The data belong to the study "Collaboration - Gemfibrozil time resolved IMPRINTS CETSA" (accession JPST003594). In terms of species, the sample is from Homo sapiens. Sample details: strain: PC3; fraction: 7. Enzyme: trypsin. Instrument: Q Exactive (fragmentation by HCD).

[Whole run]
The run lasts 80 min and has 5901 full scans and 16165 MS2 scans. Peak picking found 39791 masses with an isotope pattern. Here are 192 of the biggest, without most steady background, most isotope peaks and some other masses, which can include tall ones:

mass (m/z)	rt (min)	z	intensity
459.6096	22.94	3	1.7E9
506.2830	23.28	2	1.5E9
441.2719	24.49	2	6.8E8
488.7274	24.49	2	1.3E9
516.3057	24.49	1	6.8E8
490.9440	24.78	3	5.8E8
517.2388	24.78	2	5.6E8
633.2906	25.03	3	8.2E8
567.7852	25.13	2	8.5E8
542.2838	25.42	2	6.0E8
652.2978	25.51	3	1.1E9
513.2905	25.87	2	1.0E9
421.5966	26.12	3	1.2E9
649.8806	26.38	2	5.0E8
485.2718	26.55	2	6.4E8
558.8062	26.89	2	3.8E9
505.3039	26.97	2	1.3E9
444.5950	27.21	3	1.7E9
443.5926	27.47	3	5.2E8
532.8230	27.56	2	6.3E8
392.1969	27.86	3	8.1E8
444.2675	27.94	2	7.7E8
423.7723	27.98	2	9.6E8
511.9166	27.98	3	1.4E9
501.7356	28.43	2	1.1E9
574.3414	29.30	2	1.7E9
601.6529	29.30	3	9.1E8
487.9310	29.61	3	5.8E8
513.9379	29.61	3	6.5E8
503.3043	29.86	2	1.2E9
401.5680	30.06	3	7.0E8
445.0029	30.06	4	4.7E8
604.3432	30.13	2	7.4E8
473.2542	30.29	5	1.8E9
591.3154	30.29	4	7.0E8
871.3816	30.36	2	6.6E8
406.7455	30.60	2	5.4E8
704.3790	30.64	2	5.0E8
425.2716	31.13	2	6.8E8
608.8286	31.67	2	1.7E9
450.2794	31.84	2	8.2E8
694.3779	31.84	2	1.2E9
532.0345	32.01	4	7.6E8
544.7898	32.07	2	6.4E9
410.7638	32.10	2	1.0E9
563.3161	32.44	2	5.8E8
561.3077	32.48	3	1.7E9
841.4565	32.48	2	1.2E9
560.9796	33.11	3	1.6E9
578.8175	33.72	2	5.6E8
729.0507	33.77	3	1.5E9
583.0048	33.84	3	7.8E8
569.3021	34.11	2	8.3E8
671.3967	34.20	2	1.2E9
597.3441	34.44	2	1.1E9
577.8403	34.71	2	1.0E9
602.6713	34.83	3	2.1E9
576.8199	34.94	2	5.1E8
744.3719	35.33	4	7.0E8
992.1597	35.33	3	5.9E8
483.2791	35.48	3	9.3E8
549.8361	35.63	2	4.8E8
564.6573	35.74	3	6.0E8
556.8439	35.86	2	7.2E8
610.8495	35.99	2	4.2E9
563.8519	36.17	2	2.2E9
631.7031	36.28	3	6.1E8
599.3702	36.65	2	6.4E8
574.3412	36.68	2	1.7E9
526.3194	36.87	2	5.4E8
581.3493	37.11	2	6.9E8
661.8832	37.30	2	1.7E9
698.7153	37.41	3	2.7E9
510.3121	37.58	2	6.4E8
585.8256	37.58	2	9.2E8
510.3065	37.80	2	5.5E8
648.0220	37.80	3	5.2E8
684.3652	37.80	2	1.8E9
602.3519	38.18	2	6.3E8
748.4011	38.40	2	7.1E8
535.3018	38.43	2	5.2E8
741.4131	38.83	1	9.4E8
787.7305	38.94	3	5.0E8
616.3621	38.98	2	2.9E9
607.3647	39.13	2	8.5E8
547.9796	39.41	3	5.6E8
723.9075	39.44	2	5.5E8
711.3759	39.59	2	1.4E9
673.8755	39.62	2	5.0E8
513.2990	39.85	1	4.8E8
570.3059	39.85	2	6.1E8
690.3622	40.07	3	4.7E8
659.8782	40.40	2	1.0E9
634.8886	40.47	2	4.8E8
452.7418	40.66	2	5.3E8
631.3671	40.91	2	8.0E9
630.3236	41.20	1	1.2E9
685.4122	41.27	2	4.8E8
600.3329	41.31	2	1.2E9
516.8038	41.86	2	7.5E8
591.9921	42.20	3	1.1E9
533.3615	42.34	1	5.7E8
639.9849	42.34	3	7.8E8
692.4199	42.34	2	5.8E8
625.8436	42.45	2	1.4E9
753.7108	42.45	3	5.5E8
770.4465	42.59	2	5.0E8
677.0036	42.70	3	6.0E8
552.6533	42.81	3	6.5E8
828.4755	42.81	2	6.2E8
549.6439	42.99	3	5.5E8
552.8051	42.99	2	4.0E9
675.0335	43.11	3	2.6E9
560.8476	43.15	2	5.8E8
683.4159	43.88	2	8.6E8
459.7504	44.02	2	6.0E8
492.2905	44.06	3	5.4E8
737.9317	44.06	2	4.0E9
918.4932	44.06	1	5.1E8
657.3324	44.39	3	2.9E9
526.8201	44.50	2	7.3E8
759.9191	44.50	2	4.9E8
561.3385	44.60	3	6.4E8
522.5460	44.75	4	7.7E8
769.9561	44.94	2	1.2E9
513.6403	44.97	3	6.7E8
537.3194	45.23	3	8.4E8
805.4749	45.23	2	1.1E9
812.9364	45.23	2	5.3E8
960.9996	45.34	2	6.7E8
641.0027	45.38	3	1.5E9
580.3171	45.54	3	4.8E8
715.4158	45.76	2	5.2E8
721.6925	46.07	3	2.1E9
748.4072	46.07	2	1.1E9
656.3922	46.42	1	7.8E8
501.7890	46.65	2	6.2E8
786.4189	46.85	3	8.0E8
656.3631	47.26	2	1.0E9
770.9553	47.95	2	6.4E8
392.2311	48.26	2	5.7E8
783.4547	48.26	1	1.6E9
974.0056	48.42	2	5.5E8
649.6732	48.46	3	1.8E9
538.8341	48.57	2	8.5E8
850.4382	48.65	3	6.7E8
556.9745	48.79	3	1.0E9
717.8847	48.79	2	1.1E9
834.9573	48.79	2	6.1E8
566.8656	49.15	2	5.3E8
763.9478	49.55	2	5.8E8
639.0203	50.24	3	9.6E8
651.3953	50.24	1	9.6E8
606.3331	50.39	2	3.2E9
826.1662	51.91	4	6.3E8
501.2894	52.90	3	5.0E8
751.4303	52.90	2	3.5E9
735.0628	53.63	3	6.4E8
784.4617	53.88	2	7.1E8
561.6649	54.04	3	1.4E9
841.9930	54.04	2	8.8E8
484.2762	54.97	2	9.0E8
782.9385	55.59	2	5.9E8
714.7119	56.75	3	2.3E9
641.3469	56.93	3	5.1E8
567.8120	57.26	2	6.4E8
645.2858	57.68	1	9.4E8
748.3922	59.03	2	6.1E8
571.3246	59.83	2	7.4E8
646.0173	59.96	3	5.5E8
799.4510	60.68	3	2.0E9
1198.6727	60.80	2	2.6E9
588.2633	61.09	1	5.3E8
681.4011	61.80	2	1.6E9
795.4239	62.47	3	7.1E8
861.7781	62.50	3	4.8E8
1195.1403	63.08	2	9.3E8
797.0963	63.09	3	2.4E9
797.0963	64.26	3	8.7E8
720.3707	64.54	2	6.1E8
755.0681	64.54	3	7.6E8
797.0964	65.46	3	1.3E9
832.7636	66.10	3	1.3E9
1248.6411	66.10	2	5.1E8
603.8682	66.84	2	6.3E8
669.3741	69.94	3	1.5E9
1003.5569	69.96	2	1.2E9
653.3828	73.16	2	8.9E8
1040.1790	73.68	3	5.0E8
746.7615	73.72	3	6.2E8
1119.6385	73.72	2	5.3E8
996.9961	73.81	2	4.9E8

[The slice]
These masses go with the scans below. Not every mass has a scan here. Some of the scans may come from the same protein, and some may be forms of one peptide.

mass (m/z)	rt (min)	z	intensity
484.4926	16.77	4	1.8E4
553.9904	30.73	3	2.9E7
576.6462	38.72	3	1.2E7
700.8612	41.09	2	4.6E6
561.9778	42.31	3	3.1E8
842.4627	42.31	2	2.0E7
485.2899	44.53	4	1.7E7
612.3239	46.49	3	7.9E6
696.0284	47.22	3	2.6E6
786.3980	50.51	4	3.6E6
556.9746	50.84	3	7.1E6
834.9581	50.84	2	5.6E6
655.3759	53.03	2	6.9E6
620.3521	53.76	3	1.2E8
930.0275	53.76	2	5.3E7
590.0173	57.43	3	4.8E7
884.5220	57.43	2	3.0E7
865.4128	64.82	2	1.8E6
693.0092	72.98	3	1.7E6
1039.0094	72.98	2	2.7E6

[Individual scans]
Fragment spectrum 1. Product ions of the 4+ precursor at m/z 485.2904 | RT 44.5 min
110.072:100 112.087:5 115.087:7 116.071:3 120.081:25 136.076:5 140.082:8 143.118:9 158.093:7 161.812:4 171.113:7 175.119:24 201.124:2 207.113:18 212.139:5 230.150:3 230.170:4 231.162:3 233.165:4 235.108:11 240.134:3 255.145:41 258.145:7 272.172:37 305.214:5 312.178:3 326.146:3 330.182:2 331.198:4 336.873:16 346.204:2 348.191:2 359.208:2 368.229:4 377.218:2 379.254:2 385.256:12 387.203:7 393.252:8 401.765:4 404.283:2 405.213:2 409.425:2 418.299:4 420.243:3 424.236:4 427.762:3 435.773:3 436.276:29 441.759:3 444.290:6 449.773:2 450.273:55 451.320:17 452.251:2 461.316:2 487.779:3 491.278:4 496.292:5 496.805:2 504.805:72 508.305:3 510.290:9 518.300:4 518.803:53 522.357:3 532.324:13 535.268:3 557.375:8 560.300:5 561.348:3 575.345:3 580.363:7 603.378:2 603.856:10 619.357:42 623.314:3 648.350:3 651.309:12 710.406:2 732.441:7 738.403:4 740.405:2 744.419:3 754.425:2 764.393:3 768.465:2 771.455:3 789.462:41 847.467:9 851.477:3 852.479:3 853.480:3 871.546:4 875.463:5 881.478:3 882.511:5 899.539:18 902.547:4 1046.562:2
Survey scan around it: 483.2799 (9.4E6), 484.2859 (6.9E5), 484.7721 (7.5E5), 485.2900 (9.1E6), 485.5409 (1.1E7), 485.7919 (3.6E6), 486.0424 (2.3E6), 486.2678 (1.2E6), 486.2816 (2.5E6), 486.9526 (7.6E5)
Ranking:
- (+304.21)-RLPNNHIGISFIPR | 0.99
Source protein: Filamin-B (FLNB, O75369)
Labelled peaks: 175.119 y(1), 272.172 y(2), 385.256 y(3), 532.324 y(4), 619.357 y(5), 732.441 y(6), 789.462 y(7), 902.547 y(8), 461.316 b(1), 231.162 b(1)^2, 393.252 b(4)^2, 899.539 b(5), 450.273 b(5)^2, 518.803 b(6)^2, 346.204 b(6)^3, 575.345 b(7)^2, 603.856 b(8)^2, 882.511 b(13)^2, 158.093 y(1)-17, 255.145 y(2)-17, 368.229 y(3)-17, 771.455 y(7)-18, 557.375 b(2)-17, 768.465 b(4)-17, 441.759 b(5)-17^2, 510.290 b(6)-17^2, 871.546 a(5), 143.118 int(IG-28), 171.113 int(IG), 201.124 int(IS), 207.113 int(SF-28), 235.108 int(SF), 240.134 int(GIS-18), 258.145 int(GIS), 326.146 int(PNN), 330.182 int(ISF-18), 348.191 int(ISF), 405.213 int(GISF), 110.072 imm(H), 112.087 imm(R-17), 120.081 imm(F), 305.214 intact tag

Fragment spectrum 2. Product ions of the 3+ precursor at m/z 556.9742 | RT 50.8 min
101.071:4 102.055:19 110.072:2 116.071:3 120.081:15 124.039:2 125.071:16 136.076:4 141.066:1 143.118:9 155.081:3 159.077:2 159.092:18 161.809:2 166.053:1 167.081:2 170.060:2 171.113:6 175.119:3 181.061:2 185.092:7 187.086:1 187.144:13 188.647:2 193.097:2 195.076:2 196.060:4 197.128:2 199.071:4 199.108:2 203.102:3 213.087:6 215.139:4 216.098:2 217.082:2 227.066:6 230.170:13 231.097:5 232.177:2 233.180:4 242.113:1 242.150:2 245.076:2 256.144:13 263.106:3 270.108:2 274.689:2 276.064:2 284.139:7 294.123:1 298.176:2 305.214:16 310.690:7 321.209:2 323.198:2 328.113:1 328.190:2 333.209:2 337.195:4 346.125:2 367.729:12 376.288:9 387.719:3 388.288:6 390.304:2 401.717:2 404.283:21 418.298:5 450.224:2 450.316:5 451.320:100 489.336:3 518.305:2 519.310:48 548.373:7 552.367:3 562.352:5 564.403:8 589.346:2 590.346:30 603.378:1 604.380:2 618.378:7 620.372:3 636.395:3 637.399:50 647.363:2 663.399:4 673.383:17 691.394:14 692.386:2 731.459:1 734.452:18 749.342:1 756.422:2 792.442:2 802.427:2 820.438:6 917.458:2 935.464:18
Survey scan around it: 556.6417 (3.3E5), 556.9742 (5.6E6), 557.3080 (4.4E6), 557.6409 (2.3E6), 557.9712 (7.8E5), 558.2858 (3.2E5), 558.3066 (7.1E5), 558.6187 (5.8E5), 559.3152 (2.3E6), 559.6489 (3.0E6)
Ranking:
- (+304.21)-VDATEDPWK(+304.21) | 0.99
Source protein: S-formylglutathione hydrolase (ESD, P10768)
Labelled peaks: 451.320 y(1), 637.399 y(2), 734.452 y(3), 367.729 y(3)^2, 404.283 b(1), 519.310 b(2), 590.346 b(3), 691.394 b(4), 820.438 b(5), 935.464 b(6), 620.372 y(2)-17, 310.690 y(2)-17^2, 673.383 b(4)-18, 802.427 b(5)-18, 917.458 b(6)-18, 376.288 a(1), 562.352 a(3), 663.399 a(4), 792.442 a(5), 185.092 int(DP-28), 203.102 int(TE-28), 213.087 int(DP), 217.082 int(ED-28), 227.066 int(ED-18), 231.097 int(TE), 245.076 int(ED), 256.144 int(PW-28), 284.139 int(PW), 328.113 int(TED-18), 346.125 int(TED), 102.055 imm(E), 159.092 imm(W), 305.214 intact tag

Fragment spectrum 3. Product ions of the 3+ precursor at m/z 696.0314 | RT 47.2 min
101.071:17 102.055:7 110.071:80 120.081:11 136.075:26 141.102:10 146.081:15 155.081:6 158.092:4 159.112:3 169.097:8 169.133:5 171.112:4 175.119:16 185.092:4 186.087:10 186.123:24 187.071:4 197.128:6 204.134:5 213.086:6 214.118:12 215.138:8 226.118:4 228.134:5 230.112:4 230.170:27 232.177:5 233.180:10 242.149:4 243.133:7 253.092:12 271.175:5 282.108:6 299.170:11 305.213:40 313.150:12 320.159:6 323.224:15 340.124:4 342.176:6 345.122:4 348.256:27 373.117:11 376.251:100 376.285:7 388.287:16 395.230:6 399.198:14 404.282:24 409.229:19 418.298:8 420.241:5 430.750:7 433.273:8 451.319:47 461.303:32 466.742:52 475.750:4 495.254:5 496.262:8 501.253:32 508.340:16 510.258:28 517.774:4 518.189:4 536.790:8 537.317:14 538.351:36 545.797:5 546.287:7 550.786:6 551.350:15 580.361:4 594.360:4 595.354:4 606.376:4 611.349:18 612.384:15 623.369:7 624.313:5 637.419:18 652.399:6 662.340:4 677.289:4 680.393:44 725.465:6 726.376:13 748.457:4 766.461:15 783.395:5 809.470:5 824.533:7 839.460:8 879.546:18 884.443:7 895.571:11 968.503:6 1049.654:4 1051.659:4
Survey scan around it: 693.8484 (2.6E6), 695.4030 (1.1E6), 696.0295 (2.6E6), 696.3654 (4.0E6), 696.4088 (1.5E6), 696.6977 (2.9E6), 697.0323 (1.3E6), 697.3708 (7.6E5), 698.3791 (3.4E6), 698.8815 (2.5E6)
Ranking:
- (+304.21)-VFEHDSVELN(+0.98)C(+57.02)K(+304.21) | 0.99
Source protein: S-formylglutathione hydrolase (ESD, P10768)
Labelled peaks: 451.319 y(1), 611.349 y(2), 726.376 y(3), 839.460 y(4), 968.503 y(5), 404.282 b(1), 551.350 b(2), 680.393 b(3), 409.229 b(4)^2, 466.742 b(5)^2, 510.258 b(6)^2, 624.313 b(8)^2, 475.750 y(5)-18^2, 501.253 b(6)-18^2, 550.786 b(7)-18^2, 376.285 a(1), 652.399 a(3), 340.124 int(HDS), 518.189 int(ELN(+0.98)C(+57.02)), 102.055 imm(E), 110.071 imm(H), 120.081 imm(F), 305.213 intact tag

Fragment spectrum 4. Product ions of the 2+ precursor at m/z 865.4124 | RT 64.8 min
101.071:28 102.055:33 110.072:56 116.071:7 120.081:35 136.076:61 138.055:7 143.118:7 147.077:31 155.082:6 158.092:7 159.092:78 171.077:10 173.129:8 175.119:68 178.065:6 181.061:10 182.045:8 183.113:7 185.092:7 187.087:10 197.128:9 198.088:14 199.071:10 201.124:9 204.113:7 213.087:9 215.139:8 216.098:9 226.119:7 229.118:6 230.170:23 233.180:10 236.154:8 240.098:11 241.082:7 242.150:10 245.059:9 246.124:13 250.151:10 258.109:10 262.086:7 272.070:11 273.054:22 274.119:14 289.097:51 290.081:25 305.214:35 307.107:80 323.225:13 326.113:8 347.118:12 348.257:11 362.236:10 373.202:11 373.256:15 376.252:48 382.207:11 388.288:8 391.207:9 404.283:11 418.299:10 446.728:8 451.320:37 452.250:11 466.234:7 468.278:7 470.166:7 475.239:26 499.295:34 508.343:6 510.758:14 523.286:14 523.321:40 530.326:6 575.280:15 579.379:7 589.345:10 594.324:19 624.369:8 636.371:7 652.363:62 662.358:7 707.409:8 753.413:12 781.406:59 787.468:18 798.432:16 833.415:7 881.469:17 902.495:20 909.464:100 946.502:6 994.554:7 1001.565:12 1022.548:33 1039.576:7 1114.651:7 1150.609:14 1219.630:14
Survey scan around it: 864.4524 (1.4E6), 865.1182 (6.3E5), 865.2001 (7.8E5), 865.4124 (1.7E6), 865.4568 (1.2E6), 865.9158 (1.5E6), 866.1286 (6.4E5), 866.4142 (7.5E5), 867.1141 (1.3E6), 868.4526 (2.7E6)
Ranking:
- (+304.21)-AFEEQLQSWC(+57.02)Q | 0.99
Source protein: Aminoacylase-1 (ACY1, Q03154)
Labelled peaks: 147.077 y(1), 307.107 y(2), 376.252 b(1), 523.321 b(2), 652.363 b(3), 781.406 b(4), 909.464 b(5), 1022.548 b(6), 1150.609 b(7), 289.097 y(2)-18, 290.081 y(2)-17, 1219.630 b(8)-18, 348.257 a(1), 624.369 a(3), 753.413 a(4), 881.469 a(5), 994.554 a(6), 101.071 imm(Q), 102.055 imm(E), 120.081 imm(F), 159.092 imm(W), 305.214 intact tag

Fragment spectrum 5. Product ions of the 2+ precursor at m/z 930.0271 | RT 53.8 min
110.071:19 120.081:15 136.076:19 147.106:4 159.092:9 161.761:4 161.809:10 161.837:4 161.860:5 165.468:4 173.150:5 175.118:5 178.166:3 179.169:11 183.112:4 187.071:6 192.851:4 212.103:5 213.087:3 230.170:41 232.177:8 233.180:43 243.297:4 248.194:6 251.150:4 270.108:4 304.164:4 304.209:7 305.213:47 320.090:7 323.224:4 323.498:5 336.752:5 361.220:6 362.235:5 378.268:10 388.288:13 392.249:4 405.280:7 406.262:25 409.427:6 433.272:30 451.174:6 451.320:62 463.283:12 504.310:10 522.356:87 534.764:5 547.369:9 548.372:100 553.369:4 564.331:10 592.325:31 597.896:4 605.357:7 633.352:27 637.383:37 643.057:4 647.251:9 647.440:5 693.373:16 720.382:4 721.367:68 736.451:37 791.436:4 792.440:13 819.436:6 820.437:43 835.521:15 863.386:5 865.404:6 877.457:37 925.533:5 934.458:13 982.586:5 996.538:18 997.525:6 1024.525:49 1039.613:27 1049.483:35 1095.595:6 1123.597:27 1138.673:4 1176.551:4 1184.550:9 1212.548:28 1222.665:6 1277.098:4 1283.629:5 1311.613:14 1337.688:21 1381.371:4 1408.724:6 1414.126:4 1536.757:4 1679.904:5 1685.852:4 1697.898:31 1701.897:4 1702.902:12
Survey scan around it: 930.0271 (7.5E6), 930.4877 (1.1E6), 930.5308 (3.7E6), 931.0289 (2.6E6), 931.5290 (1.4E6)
Ranking:
- (+304.21)-TGEEVGFVVDAK(+304.21) | 0.99
Source protein: Filamin-B (FLNB, O75369)
Labelled peaks: 451.320 y(1), 522.356 y(2), 637.383 y(3), 736.451 y(4), 835.521 y(5), 982.586 y(6), 1039.613 y(7), 1138.673 y(8), 406.262 b(1), 463.283 b(2), 592.325 b(3), 721.367 b(4), 820.437 b(5), 877.457 b(6), 1024.525 b(7), 1123.597 b(8), 1222.665 b(9), 1337.688 b(10), 1408.724 b(11), 378.268 a(1), 564.331 a(3), 693.373 a(4), 792.440 a(5), 1095.595 a(8), 187.071 int(GE), 304.164 int(VGF), 120.081 imm(F), 305.213 intact tag

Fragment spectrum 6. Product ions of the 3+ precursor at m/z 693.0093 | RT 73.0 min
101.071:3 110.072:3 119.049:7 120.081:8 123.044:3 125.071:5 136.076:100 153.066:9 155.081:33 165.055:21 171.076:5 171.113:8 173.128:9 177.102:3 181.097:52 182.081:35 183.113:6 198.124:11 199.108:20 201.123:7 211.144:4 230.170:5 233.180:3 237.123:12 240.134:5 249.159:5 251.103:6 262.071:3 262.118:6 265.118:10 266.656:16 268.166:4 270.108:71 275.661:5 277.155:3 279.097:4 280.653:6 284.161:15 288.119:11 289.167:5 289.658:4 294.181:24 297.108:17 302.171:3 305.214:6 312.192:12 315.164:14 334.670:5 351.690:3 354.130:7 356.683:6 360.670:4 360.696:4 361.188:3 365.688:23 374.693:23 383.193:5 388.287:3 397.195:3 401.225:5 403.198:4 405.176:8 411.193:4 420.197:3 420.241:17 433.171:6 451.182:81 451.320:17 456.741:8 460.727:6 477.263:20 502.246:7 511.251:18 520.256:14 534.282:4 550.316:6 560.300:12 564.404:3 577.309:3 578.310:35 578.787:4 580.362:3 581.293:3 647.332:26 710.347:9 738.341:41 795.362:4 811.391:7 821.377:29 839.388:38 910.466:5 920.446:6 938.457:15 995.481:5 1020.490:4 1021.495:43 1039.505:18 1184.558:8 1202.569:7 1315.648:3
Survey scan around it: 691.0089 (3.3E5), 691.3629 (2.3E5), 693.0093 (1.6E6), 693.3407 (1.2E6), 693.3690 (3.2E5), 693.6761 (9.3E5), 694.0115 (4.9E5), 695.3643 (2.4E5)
Ranking:
- (+304.21)-DGTC(+57.02)TVTYLPTLPGDY | 0.99
Source protein: Filamin-B (FLNB, O75369)
Labelled peaks: 182.081 y(1), 297.108 y(2), 354.130 y(3), 451.182 y(4), 420.241 b(1), 477.263 b(2), 578.310 b(3), 738.341 b(4), 839.388 b(5), 938.457 b(6), 1039.505 b(7), 1202.569 b(8), 1315.648 b(9), 279.097 y(2)-18, 433.171 y(4)-18, 560.300 b(3)-18, 821.377 b(5)-18, 920.446 b(6)-18, 1021.495 b(7)-18, 1184.558 b(8)-18, 550.316 a(3), 710.347 a(4), 811.391 a(5), 910.466 a(6), 155.081 int(PG), 171.113 int(PT-28), 173.128 int(TV-28), 181.097 int(PT-18), 183.113 int(TV-18), 199.108 int(PT), 201.123 int(TV), 211.144 int(LP), 237.123 int(TY-28), 249.159 int(YL-28), 265.118 int(TY), 268.166 int(LPG), 270.108 int(PGD), 277.155 int(YL), 284.161 int(TVT-18), 294.181 int(LPT-18), 302.171 int(TVT), 312.192 int(LPT), 383.193 int(LPGD), 581.293 int(PTLPGD), 136.076 imm(Y), 305.214 intact tag

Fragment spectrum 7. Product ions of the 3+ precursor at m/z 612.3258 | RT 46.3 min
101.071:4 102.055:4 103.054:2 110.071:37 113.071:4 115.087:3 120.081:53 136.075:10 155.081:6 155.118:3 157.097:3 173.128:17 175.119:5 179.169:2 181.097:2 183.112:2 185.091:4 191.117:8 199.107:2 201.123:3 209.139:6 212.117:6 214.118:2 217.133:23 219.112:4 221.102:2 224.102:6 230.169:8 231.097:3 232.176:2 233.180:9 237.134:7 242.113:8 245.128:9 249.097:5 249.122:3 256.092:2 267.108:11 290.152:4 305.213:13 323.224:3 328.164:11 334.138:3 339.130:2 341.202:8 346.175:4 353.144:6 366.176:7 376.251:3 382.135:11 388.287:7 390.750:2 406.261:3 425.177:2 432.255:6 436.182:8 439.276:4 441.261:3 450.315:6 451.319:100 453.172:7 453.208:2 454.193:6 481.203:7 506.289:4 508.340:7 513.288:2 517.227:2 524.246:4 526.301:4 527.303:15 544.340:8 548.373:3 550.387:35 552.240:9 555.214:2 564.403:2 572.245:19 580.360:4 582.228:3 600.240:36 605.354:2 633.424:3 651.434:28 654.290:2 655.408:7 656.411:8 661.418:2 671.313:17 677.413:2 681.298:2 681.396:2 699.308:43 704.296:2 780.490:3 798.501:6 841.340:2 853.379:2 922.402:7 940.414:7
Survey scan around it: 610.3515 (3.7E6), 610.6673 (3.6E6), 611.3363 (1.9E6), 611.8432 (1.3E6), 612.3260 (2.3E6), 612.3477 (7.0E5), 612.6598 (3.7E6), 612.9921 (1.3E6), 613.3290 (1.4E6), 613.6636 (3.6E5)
Ranking:
- FADEHVPGSPFTVK(+304.21) | 0.99
Source protein: Filamin-B (FLNB, O75369)
Labelled peaks: 451.319 y(1), 550.387 y(2), 651.434 y(3), 798.501 y(4), 219.112 b(2), 334.138 b(3), 600.240 b(5), 699.308 b(6), 853.379 b(8), 940.414 b(9), 633.424 y(3)-18, 780.490 y(4)-18, 390.750 y(4)-18^2, 439.276 y(5)-18^2, 582.228 b(5)-18, 681.298 b(6)-18, 922.402 b(9)-18, 191.117 a(2), 572.245 a(5), 671.313 a(6), 155.081 int(PG), 157.097 int(SP-28), 173.128 int(TV-28), 183.112 int(TV-18), 185.091 int(SP), 201.123 int(TV), 209.139 int(HV-28), 217.133 int(PF-28), 224.102 int(PGS-18), 237.134 int(HV), 242.113 int(PGS), 245.128 int(PF), 249.097 int(EH-18), 249.122 int(FT), 267.108 int(EH), 328.164 int(PFT-18), 346.175 int(PFT), 366.176 int(EHV), 382.135 int(DEH), 453.172 int(ADEH), 481.203 int(DEHV), 102.055 imm(E), 110.071 imm(H), 120.081 imm(F), 305.213 intact tag

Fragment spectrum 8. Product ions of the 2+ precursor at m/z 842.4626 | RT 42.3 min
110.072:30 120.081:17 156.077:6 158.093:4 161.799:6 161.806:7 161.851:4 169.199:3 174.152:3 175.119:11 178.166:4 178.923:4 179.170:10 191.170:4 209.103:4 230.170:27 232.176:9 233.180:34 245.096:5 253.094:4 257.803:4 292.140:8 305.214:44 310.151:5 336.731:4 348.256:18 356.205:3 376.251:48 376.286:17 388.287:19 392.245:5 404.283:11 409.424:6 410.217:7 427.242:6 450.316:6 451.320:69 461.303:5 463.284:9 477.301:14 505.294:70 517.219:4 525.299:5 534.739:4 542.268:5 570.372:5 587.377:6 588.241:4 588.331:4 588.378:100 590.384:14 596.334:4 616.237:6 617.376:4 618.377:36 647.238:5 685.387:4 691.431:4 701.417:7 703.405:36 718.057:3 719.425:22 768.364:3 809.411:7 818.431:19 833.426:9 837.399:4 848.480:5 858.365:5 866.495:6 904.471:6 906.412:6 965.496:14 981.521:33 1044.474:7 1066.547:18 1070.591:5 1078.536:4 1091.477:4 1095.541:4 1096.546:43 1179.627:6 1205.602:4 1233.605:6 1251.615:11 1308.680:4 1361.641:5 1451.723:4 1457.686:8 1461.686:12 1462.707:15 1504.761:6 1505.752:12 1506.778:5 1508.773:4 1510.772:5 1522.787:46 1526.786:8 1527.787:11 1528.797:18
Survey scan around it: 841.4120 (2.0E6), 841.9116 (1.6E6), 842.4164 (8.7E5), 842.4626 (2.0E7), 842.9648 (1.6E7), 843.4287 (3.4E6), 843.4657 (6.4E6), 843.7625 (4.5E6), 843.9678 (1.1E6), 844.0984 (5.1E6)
Ranking:
- (+304.21)-AEITFDDHK(+304.21) | 0.99
Source protein: Filamin-B (FLNB, O75369)
Labelled peaks: 451.320 y(1), 588.378 y(2), 703.405 y(3), 818.431 y(4), 965.496 y(5), 1066.547 y(6), 1179.627 y(7), 1308.680 y(8), 376.251 b(1), 505.294 b(2), 618.377 b(3), 719.425 b(4), 866.495 b(5), 981.521 b(6), 1096.546 b(7), 1233.605 b(8), 685.387 y(3)-18, 701.417 b(4)-18, 848.480 b(5)-18, 1078.536 b(7)-18, 348.256 a(1), 477.301 a(2), 590.384 a(3), 691.431 a(4), 253.094 int(DH), 110.072 imm(H), 120.081 imm(F), 305.214 intact tag

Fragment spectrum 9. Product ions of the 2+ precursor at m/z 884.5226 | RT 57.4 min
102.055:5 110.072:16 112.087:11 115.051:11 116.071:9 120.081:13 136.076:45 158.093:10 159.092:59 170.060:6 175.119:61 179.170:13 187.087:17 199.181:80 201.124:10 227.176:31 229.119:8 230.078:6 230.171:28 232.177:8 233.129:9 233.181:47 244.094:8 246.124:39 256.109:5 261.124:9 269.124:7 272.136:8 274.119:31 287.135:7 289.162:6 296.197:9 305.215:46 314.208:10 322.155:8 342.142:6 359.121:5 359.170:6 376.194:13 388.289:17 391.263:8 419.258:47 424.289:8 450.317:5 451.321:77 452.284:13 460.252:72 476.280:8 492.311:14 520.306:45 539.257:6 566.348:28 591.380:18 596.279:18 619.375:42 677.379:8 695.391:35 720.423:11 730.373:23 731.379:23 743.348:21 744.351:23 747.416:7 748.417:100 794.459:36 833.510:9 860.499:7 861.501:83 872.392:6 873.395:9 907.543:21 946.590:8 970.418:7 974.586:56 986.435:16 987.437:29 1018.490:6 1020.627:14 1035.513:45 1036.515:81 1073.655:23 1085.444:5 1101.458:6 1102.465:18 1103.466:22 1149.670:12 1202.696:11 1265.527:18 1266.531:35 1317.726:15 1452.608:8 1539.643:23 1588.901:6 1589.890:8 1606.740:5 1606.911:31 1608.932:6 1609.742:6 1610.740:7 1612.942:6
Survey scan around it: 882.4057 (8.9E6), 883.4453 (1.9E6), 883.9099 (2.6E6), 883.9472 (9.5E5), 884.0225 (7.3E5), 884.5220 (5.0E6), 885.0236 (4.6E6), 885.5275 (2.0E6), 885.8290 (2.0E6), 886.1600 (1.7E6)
Ranking:
- (+304.21)-NTVELLVEDK(+304.21) | 0.99
Source protein: Filamin-B (FLNB, O75369)
Labelled peaks: 451.321 y(1), 566.348 y(2), 695.391 y(3), 794.459 y(4), 907.543 y(5), 1020.627 y(6), 1149.670 y(7), 419.258 b(1), 520.306 b(2), 619.375 b(3), 748.417 b(4), 861.501 b(5), 974.586 b(6), 1073.655 b(7), 1202.696 b(8), 1317.726 b(9), 677.379 y(3)-18, 391.263 a(1), 492.311 a(2), 591.380 a(3), 720.423 a(4), 833.510 a(5), 946.590 a(6), 102.055 imm(E), 305.215 intact tag

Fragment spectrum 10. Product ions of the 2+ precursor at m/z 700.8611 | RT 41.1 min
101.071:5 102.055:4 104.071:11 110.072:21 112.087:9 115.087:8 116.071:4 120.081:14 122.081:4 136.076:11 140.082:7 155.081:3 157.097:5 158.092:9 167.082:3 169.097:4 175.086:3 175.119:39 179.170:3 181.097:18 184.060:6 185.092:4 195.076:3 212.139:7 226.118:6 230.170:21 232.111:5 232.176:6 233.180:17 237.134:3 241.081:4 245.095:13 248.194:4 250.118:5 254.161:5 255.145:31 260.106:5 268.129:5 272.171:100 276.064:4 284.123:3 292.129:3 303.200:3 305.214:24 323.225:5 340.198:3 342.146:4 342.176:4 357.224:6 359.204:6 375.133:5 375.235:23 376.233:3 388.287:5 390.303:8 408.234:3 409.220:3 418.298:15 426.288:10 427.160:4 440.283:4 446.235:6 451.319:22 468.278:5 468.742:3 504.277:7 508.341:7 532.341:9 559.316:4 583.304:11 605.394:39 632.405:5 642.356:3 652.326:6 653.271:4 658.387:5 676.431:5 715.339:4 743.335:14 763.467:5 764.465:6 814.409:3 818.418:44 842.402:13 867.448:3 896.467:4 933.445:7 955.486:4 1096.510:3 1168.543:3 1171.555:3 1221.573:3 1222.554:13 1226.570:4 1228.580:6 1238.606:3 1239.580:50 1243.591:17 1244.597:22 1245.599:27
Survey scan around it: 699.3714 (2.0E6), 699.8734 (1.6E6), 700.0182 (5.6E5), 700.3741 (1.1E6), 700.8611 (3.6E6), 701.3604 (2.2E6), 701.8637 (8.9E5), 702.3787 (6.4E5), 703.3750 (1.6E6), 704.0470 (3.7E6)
Ranking:
- (+304.21)-YDC(+57.02)VISSPR | 0.99
Source protein: Multifunctional procollagen lysine hydroxylase and glycosyltransferase LH3 (PLOD3, O60568)
Labelled peaks: 175.119 y(1), 272.171 y(2), 359.204 y(3), 446.235 y(4), 559.316 y(5), 658.387 y(6), 818.418 y(7), 933.445 y(8), 468.278 b(1), 583.304 b(2), 743.335 b(3), 842.402 b(4), 955.486 b(5), 158.092 y(1)-17, 254.161 y(2)-18, 255.145 y(2)-17, 342.176 y(3)-17, 440.283 a(1), 715.339 a(3), 814.409 a(4), 375.133 int(DC(+57.02)V), 112.087 imm(R-17), 136.076 imm(Y), 305.214 intact tag

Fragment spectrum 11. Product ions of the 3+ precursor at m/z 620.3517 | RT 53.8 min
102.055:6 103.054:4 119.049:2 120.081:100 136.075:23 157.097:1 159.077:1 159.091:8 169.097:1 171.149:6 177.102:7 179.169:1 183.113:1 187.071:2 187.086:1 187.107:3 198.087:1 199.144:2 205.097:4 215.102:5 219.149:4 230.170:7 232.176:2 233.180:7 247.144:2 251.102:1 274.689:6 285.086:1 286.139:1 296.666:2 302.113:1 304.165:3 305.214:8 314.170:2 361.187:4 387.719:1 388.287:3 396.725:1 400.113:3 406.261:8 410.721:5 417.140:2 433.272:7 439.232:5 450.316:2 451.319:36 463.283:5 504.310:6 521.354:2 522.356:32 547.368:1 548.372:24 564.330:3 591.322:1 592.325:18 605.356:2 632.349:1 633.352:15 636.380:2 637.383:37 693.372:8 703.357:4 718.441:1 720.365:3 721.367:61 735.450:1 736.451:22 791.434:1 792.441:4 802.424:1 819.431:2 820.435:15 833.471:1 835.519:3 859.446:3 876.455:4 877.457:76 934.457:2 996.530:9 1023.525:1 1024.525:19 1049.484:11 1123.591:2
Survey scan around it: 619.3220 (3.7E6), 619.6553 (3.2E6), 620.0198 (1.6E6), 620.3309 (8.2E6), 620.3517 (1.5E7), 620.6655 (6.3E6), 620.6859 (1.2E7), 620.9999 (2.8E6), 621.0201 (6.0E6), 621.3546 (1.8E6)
The same neutral mass as scan 5, at another charge and at about the same time. The peaks in common include that scan's b(6), b(7), b(8), y(1), y(2), y(3), y(4) and y(5).
Ranking:
- (+304.21)-TGEEVGFVVDAK(+304.21) | 0.99
Source protein: Filamin-B (FLNB, O75369)
Labelled peaks: 451.319 y(1), 522.356 y(2), 637.383 y(3), 736.451 y(4), 835.519 y(5), 406.261 b(1), 463.283 b(2), 592.325 b(3), 721.367 b(4), 820.435 b(5), 877.457 b(6), 1024.525 b(7), 1123.591 b(8), 718.441 y(4)-18, 703.357 b(4)-18, 802.424 b(5)-18, 859.446 b(6)-18, 564.330 a(3), 693.372 a(4), 792.441 a(5), 996.530 a(7), 157.097 int(VG), 159.077 int(GE-28), 171.149 int(VV-28), 177.102 int(GF-28), 187.071 int(GE), 187.107 int(VD-28), 199.144 int(VV), 205.097 int(GF), 215.102 int(VD), 219.149 int(FV-28), 247.144 int(FV), 286.139 int(EVG), 304.165 int(VGF), 314.170 int(VVD), 102.055 imm(E), 120.081 imm(F), 305.214 intact tag

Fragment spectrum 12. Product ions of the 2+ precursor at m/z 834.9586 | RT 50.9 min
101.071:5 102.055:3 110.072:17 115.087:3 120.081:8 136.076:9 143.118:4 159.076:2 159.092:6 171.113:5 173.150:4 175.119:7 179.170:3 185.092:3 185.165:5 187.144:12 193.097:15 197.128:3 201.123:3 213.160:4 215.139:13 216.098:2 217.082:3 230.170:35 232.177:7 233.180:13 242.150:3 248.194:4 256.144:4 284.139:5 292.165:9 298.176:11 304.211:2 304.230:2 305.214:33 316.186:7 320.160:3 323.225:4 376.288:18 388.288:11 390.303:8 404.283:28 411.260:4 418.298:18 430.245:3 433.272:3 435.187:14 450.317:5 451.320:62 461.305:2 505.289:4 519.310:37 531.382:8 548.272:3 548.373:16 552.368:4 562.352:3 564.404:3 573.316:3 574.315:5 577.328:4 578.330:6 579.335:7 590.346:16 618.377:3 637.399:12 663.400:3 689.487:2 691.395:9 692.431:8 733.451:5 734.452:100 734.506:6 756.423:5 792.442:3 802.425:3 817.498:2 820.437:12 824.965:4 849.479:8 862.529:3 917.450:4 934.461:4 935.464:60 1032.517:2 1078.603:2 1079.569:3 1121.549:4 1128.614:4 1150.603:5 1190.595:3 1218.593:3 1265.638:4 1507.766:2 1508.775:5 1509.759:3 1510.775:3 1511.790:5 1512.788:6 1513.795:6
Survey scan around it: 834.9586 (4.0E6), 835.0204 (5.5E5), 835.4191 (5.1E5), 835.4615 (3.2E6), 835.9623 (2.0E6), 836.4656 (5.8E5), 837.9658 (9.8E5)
The same neutral mass as scan 2, at another charge and at about the same time. Recurring here: that scan's b(2), b(3), b(4), b(5), b(6), y(1), y(2) and y(3).
Ranking:
- (+304.21)-VDATEDPWK(+304.21) | 0.99
Source protein: S-formylglutathione hydrolase (ESD, P10768)
Labelled peaks: 451.320 y(1), 637.399 y(2), 734.452 y(3), 849.479 y(4), 1079.569 y(6), 1150.603 y(7), 1265.638 y(8), 404.283 b(1), 519.310 b(2), 590.346 b(3), 691.395 b(4), 820.437 b(5), 935.464 b(6), 1032.517 b(7), 1218.593 b(8), 802.425 b(5)-18, 917.450 b(6)-18, 376.288 a(1), 562.352 a(3), 663.400 a(4), 792.442 a(5), 1190.595 a(8), 256.144 int(PW-28), 284.139 int(PW), 102.055 imm(E), 159.092 imm(W), 305.214 intact tag

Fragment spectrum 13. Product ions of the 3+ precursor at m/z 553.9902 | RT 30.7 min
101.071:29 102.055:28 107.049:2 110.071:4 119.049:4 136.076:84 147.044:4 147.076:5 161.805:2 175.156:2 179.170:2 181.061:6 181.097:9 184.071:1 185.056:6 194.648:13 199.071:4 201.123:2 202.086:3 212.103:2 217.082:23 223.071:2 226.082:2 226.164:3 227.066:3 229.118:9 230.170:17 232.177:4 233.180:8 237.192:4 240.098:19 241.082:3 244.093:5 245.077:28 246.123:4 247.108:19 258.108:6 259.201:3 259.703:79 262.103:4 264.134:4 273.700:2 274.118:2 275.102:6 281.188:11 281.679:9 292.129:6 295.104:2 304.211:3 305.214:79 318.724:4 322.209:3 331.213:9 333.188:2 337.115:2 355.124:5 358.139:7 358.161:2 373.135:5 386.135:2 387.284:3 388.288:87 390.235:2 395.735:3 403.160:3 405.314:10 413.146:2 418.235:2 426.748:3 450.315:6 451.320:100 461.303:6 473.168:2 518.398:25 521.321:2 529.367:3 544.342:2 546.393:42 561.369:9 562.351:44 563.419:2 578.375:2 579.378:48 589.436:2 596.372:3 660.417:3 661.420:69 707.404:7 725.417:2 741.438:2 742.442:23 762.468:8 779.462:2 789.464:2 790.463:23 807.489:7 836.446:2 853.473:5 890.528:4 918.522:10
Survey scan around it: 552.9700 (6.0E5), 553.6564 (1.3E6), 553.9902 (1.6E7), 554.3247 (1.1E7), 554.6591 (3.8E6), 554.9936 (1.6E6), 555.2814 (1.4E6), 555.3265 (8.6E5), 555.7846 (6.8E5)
Ranking:
- K(+304.21)LDEQYQK(+304.21) | 0.75
Source protein: Prefoldin subunit 3 (VBP1, P61758), if the peptide is right
Labelled peaks: 451.320 y(1), 226.164 y(1)^2, 579.378 y(2), 742.442 y(3), 546.393 b(2), 273.700 b(2)^2, 661.420 b(3), 331.213 b(3)^2, 790.463 b(4), 395.735 b(4)^2, 918.522 b(5), 561.369 y(2)-18, 562.351 y(2)-17, 281.679 y(2)-17^2, 725.417 y(3)-17, 853.473 y(4)-17, 529.367 b(2)-17, 322.209 b(3)-18^2, 405.314 a(1), 518.398 a(2), 762.468 a(4), 890.528 a(5), 201.123 int(LD-28), 217.082 int(DE-28), 227.066 int(DE-18), 229.118 int(LD), 240.098 int(EQ-18), 245.077 int(DE), 258.108 int(EQ), 264.134 int(QY-28), 292.129 int(QY), 355.124 int(DEQ-18), 358.161 int(LDE), 373.135 int(DEQ), 101.071 imm(Q), 102.055 imm(E), 136.076 imm(Y), 305.214 intact tag

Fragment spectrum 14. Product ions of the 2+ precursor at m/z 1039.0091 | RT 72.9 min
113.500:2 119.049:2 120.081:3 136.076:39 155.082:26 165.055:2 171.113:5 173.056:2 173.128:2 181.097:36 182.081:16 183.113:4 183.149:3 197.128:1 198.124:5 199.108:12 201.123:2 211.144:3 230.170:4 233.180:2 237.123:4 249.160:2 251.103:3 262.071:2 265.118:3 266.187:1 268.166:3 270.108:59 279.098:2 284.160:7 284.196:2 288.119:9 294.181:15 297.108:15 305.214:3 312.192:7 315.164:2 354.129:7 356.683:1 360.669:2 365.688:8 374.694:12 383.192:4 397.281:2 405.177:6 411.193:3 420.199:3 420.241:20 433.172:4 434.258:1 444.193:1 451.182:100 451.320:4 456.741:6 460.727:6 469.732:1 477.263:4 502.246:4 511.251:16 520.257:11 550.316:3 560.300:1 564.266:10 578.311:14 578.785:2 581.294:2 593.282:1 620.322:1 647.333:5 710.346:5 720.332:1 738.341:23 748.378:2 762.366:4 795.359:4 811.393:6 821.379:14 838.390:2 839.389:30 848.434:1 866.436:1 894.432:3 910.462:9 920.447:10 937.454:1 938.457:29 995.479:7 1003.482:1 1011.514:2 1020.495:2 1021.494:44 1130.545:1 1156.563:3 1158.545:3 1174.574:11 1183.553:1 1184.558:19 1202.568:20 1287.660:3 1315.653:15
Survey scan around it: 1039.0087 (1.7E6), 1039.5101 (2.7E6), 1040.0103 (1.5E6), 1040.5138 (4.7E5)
The same neutral mass as scan 6, at another charge and at about the same time. Shared peaks include scan 6's b(5), b(6), b(8), b(9), y(1), y(2), y(3) and y(4).
Ranking:
- (+304.21)-DGTC(+57.02)TVTYLPTLPGDY | 0.99
Source protein: Filamin-B (FLNB, O75369)
Labelled peaks: 182.081 y(1), 297.108 y(2), 354.129 y(3), 451.182 y(4), 564.266 y(5), 762.366 y(7), 420.241 b(1), 477.263 b(2), 578.311 b(3), 738.341 b(4), 839.389 b(5), 938.457 b(6), 1202.568 b(8), 1315.653 b(9), 279.098 y(2)-18, 433.172 y(4)-18, 1020.495 y(9)-18, 560.300 b(3)-18, 720.332 b(4)-18, 821.379 b(5)-18, 920.447 b(6)-18, 1021.494 b(7)-18, 1184.558 b(8)-18, 550.316 a(3), 710.346 a(4), 811.393 a(5), 910.462 a(6), 1174.574 a(8), 1287.660 a(9), 155.082 int(PG), 171.113 int(PT-28), 173.056 int(GD), 173.128 int(TV-28), 181.097 int(PT-18), 183.113 int(TV-18), 183.149 int(LP-28), 199.108 int(PT), 201.123 int(TV), 211.144 int(LP), 237.123 int(TY-28), 265.118 int(TY), 268.166 int(LPG), 270.108 int(PGD), 294.181 int(LPT-18), 312.192 int(LPT), 383.192 int(LPGD), 581.294 int(PTLPGD), 136.076 imm(Y), 305.214 intact tag

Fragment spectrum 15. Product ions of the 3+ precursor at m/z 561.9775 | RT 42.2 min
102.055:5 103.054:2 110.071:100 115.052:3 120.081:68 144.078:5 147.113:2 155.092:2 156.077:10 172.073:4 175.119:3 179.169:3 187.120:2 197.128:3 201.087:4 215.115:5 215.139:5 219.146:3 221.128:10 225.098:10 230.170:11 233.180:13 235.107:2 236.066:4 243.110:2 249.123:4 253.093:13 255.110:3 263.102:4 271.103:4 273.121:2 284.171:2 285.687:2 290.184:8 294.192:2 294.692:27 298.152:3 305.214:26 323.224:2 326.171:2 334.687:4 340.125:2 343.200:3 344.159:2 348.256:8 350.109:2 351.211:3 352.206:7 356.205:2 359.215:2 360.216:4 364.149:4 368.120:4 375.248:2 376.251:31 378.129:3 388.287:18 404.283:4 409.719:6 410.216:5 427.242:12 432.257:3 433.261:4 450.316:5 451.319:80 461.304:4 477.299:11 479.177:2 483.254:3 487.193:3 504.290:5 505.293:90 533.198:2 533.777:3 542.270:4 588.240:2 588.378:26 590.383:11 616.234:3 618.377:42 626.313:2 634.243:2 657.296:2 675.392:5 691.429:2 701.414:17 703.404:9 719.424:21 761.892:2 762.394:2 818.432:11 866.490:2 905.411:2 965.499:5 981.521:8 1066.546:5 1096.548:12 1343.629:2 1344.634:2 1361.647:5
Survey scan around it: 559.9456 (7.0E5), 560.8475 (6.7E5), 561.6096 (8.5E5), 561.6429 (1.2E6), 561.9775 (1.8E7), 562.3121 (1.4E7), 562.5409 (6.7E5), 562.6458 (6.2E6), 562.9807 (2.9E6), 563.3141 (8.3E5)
The same neutral mass as scan 8, at another charge and at about the same time. Shared peaks include that scan's b(6), b(7), y(1), y(2), y(3), y(4), y(5) and y(6).
Ranking:
- (+304.21)-AEITFDDHK(+304.21) | 0.99
Source protein: Filamin-B (FLNB, O75369)
Labelled peaks: 451.319 y(1), 588.378 y(2), 294.692 y(2)^2, 703.404 y(3), 352.206 y(3)^2, 818.432 y(4), 409.719 y(4)^2, 965.499 y(5), 483.254 y(5)^2, 1066.546 y(6), 533.777 y(6)^2, 376.251 b(1), 505.293 b(2), 618.377 b(3), 719.424 b(4), 866.490 b(5), 981.521 b(6), 1096.548 b(7), 343.200 y(3)-18^2, 701.414 b(4)-18, 348.256 a(1), 477.299 a(2), 590.383 a(3), 691.429 a(4), 197.128 int(IT-18), 215.139 int(IT), 221.128 int(TF-28), 225.098 int(DH-28), 235.107 int(FD-28), 249.123 int(TF), 253.093 int(DH), 263.102 int(FD), 364.149 int(TFD), 368.120 int(DDH), 378.129 int(FDD), 479.177 int(TFDD), 102.055 imm(E), 110.071 imm(H), 120.081 imm(F), 305.214 intact tag

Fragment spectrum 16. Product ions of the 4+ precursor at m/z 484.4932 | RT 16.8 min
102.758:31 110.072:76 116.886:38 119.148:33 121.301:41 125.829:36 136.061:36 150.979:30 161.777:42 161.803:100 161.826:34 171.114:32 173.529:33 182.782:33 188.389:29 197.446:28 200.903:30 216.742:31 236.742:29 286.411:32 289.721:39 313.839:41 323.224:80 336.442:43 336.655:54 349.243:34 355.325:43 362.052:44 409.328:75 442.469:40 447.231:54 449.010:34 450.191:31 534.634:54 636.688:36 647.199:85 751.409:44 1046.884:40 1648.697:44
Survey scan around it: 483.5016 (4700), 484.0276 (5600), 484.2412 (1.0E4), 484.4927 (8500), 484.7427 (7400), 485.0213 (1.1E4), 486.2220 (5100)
Ranking: none found

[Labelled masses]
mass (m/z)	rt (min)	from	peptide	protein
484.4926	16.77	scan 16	no label	-
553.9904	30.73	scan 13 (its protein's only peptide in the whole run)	K(+304.21)LDEQYQK(+304.21) (uncertain)	VBP1, if the peptide is right (rests on one peptide)
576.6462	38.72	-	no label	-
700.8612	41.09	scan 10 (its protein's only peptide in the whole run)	(+304.21)-YDC(+57.02)VISSPR	PLOD3 (rests on one peptide)
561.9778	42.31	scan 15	(+304.21)-AEITFDDHK(+304.21)	FLNB
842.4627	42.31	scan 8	(+304.21)-AEITFDDHK(+304.21)	FLNB
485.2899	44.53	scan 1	(+304.21)-RLPNNHIGISFIPR	FLNB
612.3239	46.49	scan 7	FADEHVPGSPFTVK(+304.21)	FLNB
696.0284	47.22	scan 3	(+304.21)-VFEHDSVELN(+0.98)C(+57.02)K(+304.21)	ESD
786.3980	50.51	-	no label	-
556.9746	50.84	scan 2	(+304.21)-VDATEDPWK(+304.21)	ESD
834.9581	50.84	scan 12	(+304.21)-VDATEDPWK(+304.21)	ESD
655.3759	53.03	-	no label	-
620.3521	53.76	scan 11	(+304.21)-TGEEVGFVVDAK(+304.21)	FLNB
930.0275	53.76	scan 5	(+304.21)-TGEEVGFVVDAK(+304.21)	FLNB
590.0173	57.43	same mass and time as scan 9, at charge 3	(+304.21)-NTVELLVEDK(+304.21)	FLNB
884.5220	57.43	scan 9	(+304.21)-NTVELLVEDK(+304.21)	FLNB
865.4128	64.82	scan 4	(+304.21)-AFEEQLQSWC(+57.02)Q	ACY1
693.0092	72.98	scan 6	(+304.21)-DGTC(+57.02)TVTYLPTLPGDY	FLNB
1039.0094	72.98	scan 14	(+304.21)-DGTC(+57.02)TVTYLPTLPGDY	FLNB

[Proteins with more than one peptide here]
- Scans 1, 5, 6, 7, 8, 9, 11, 14 and 15: 6 peptides of Filamin-B (FLNB, O75369). These scans cover residues 400-409, 1630-1641, 1873-1888, 1956-1969, 2075-2088 and 2236-2244 of its 2602 residues.
- Scans 2, 3 and 12: 2 peptides of S-formylglutathione hydrolase (ESD, P10768). These scans cover residues 18-29 and 107-115 of its 282 residues.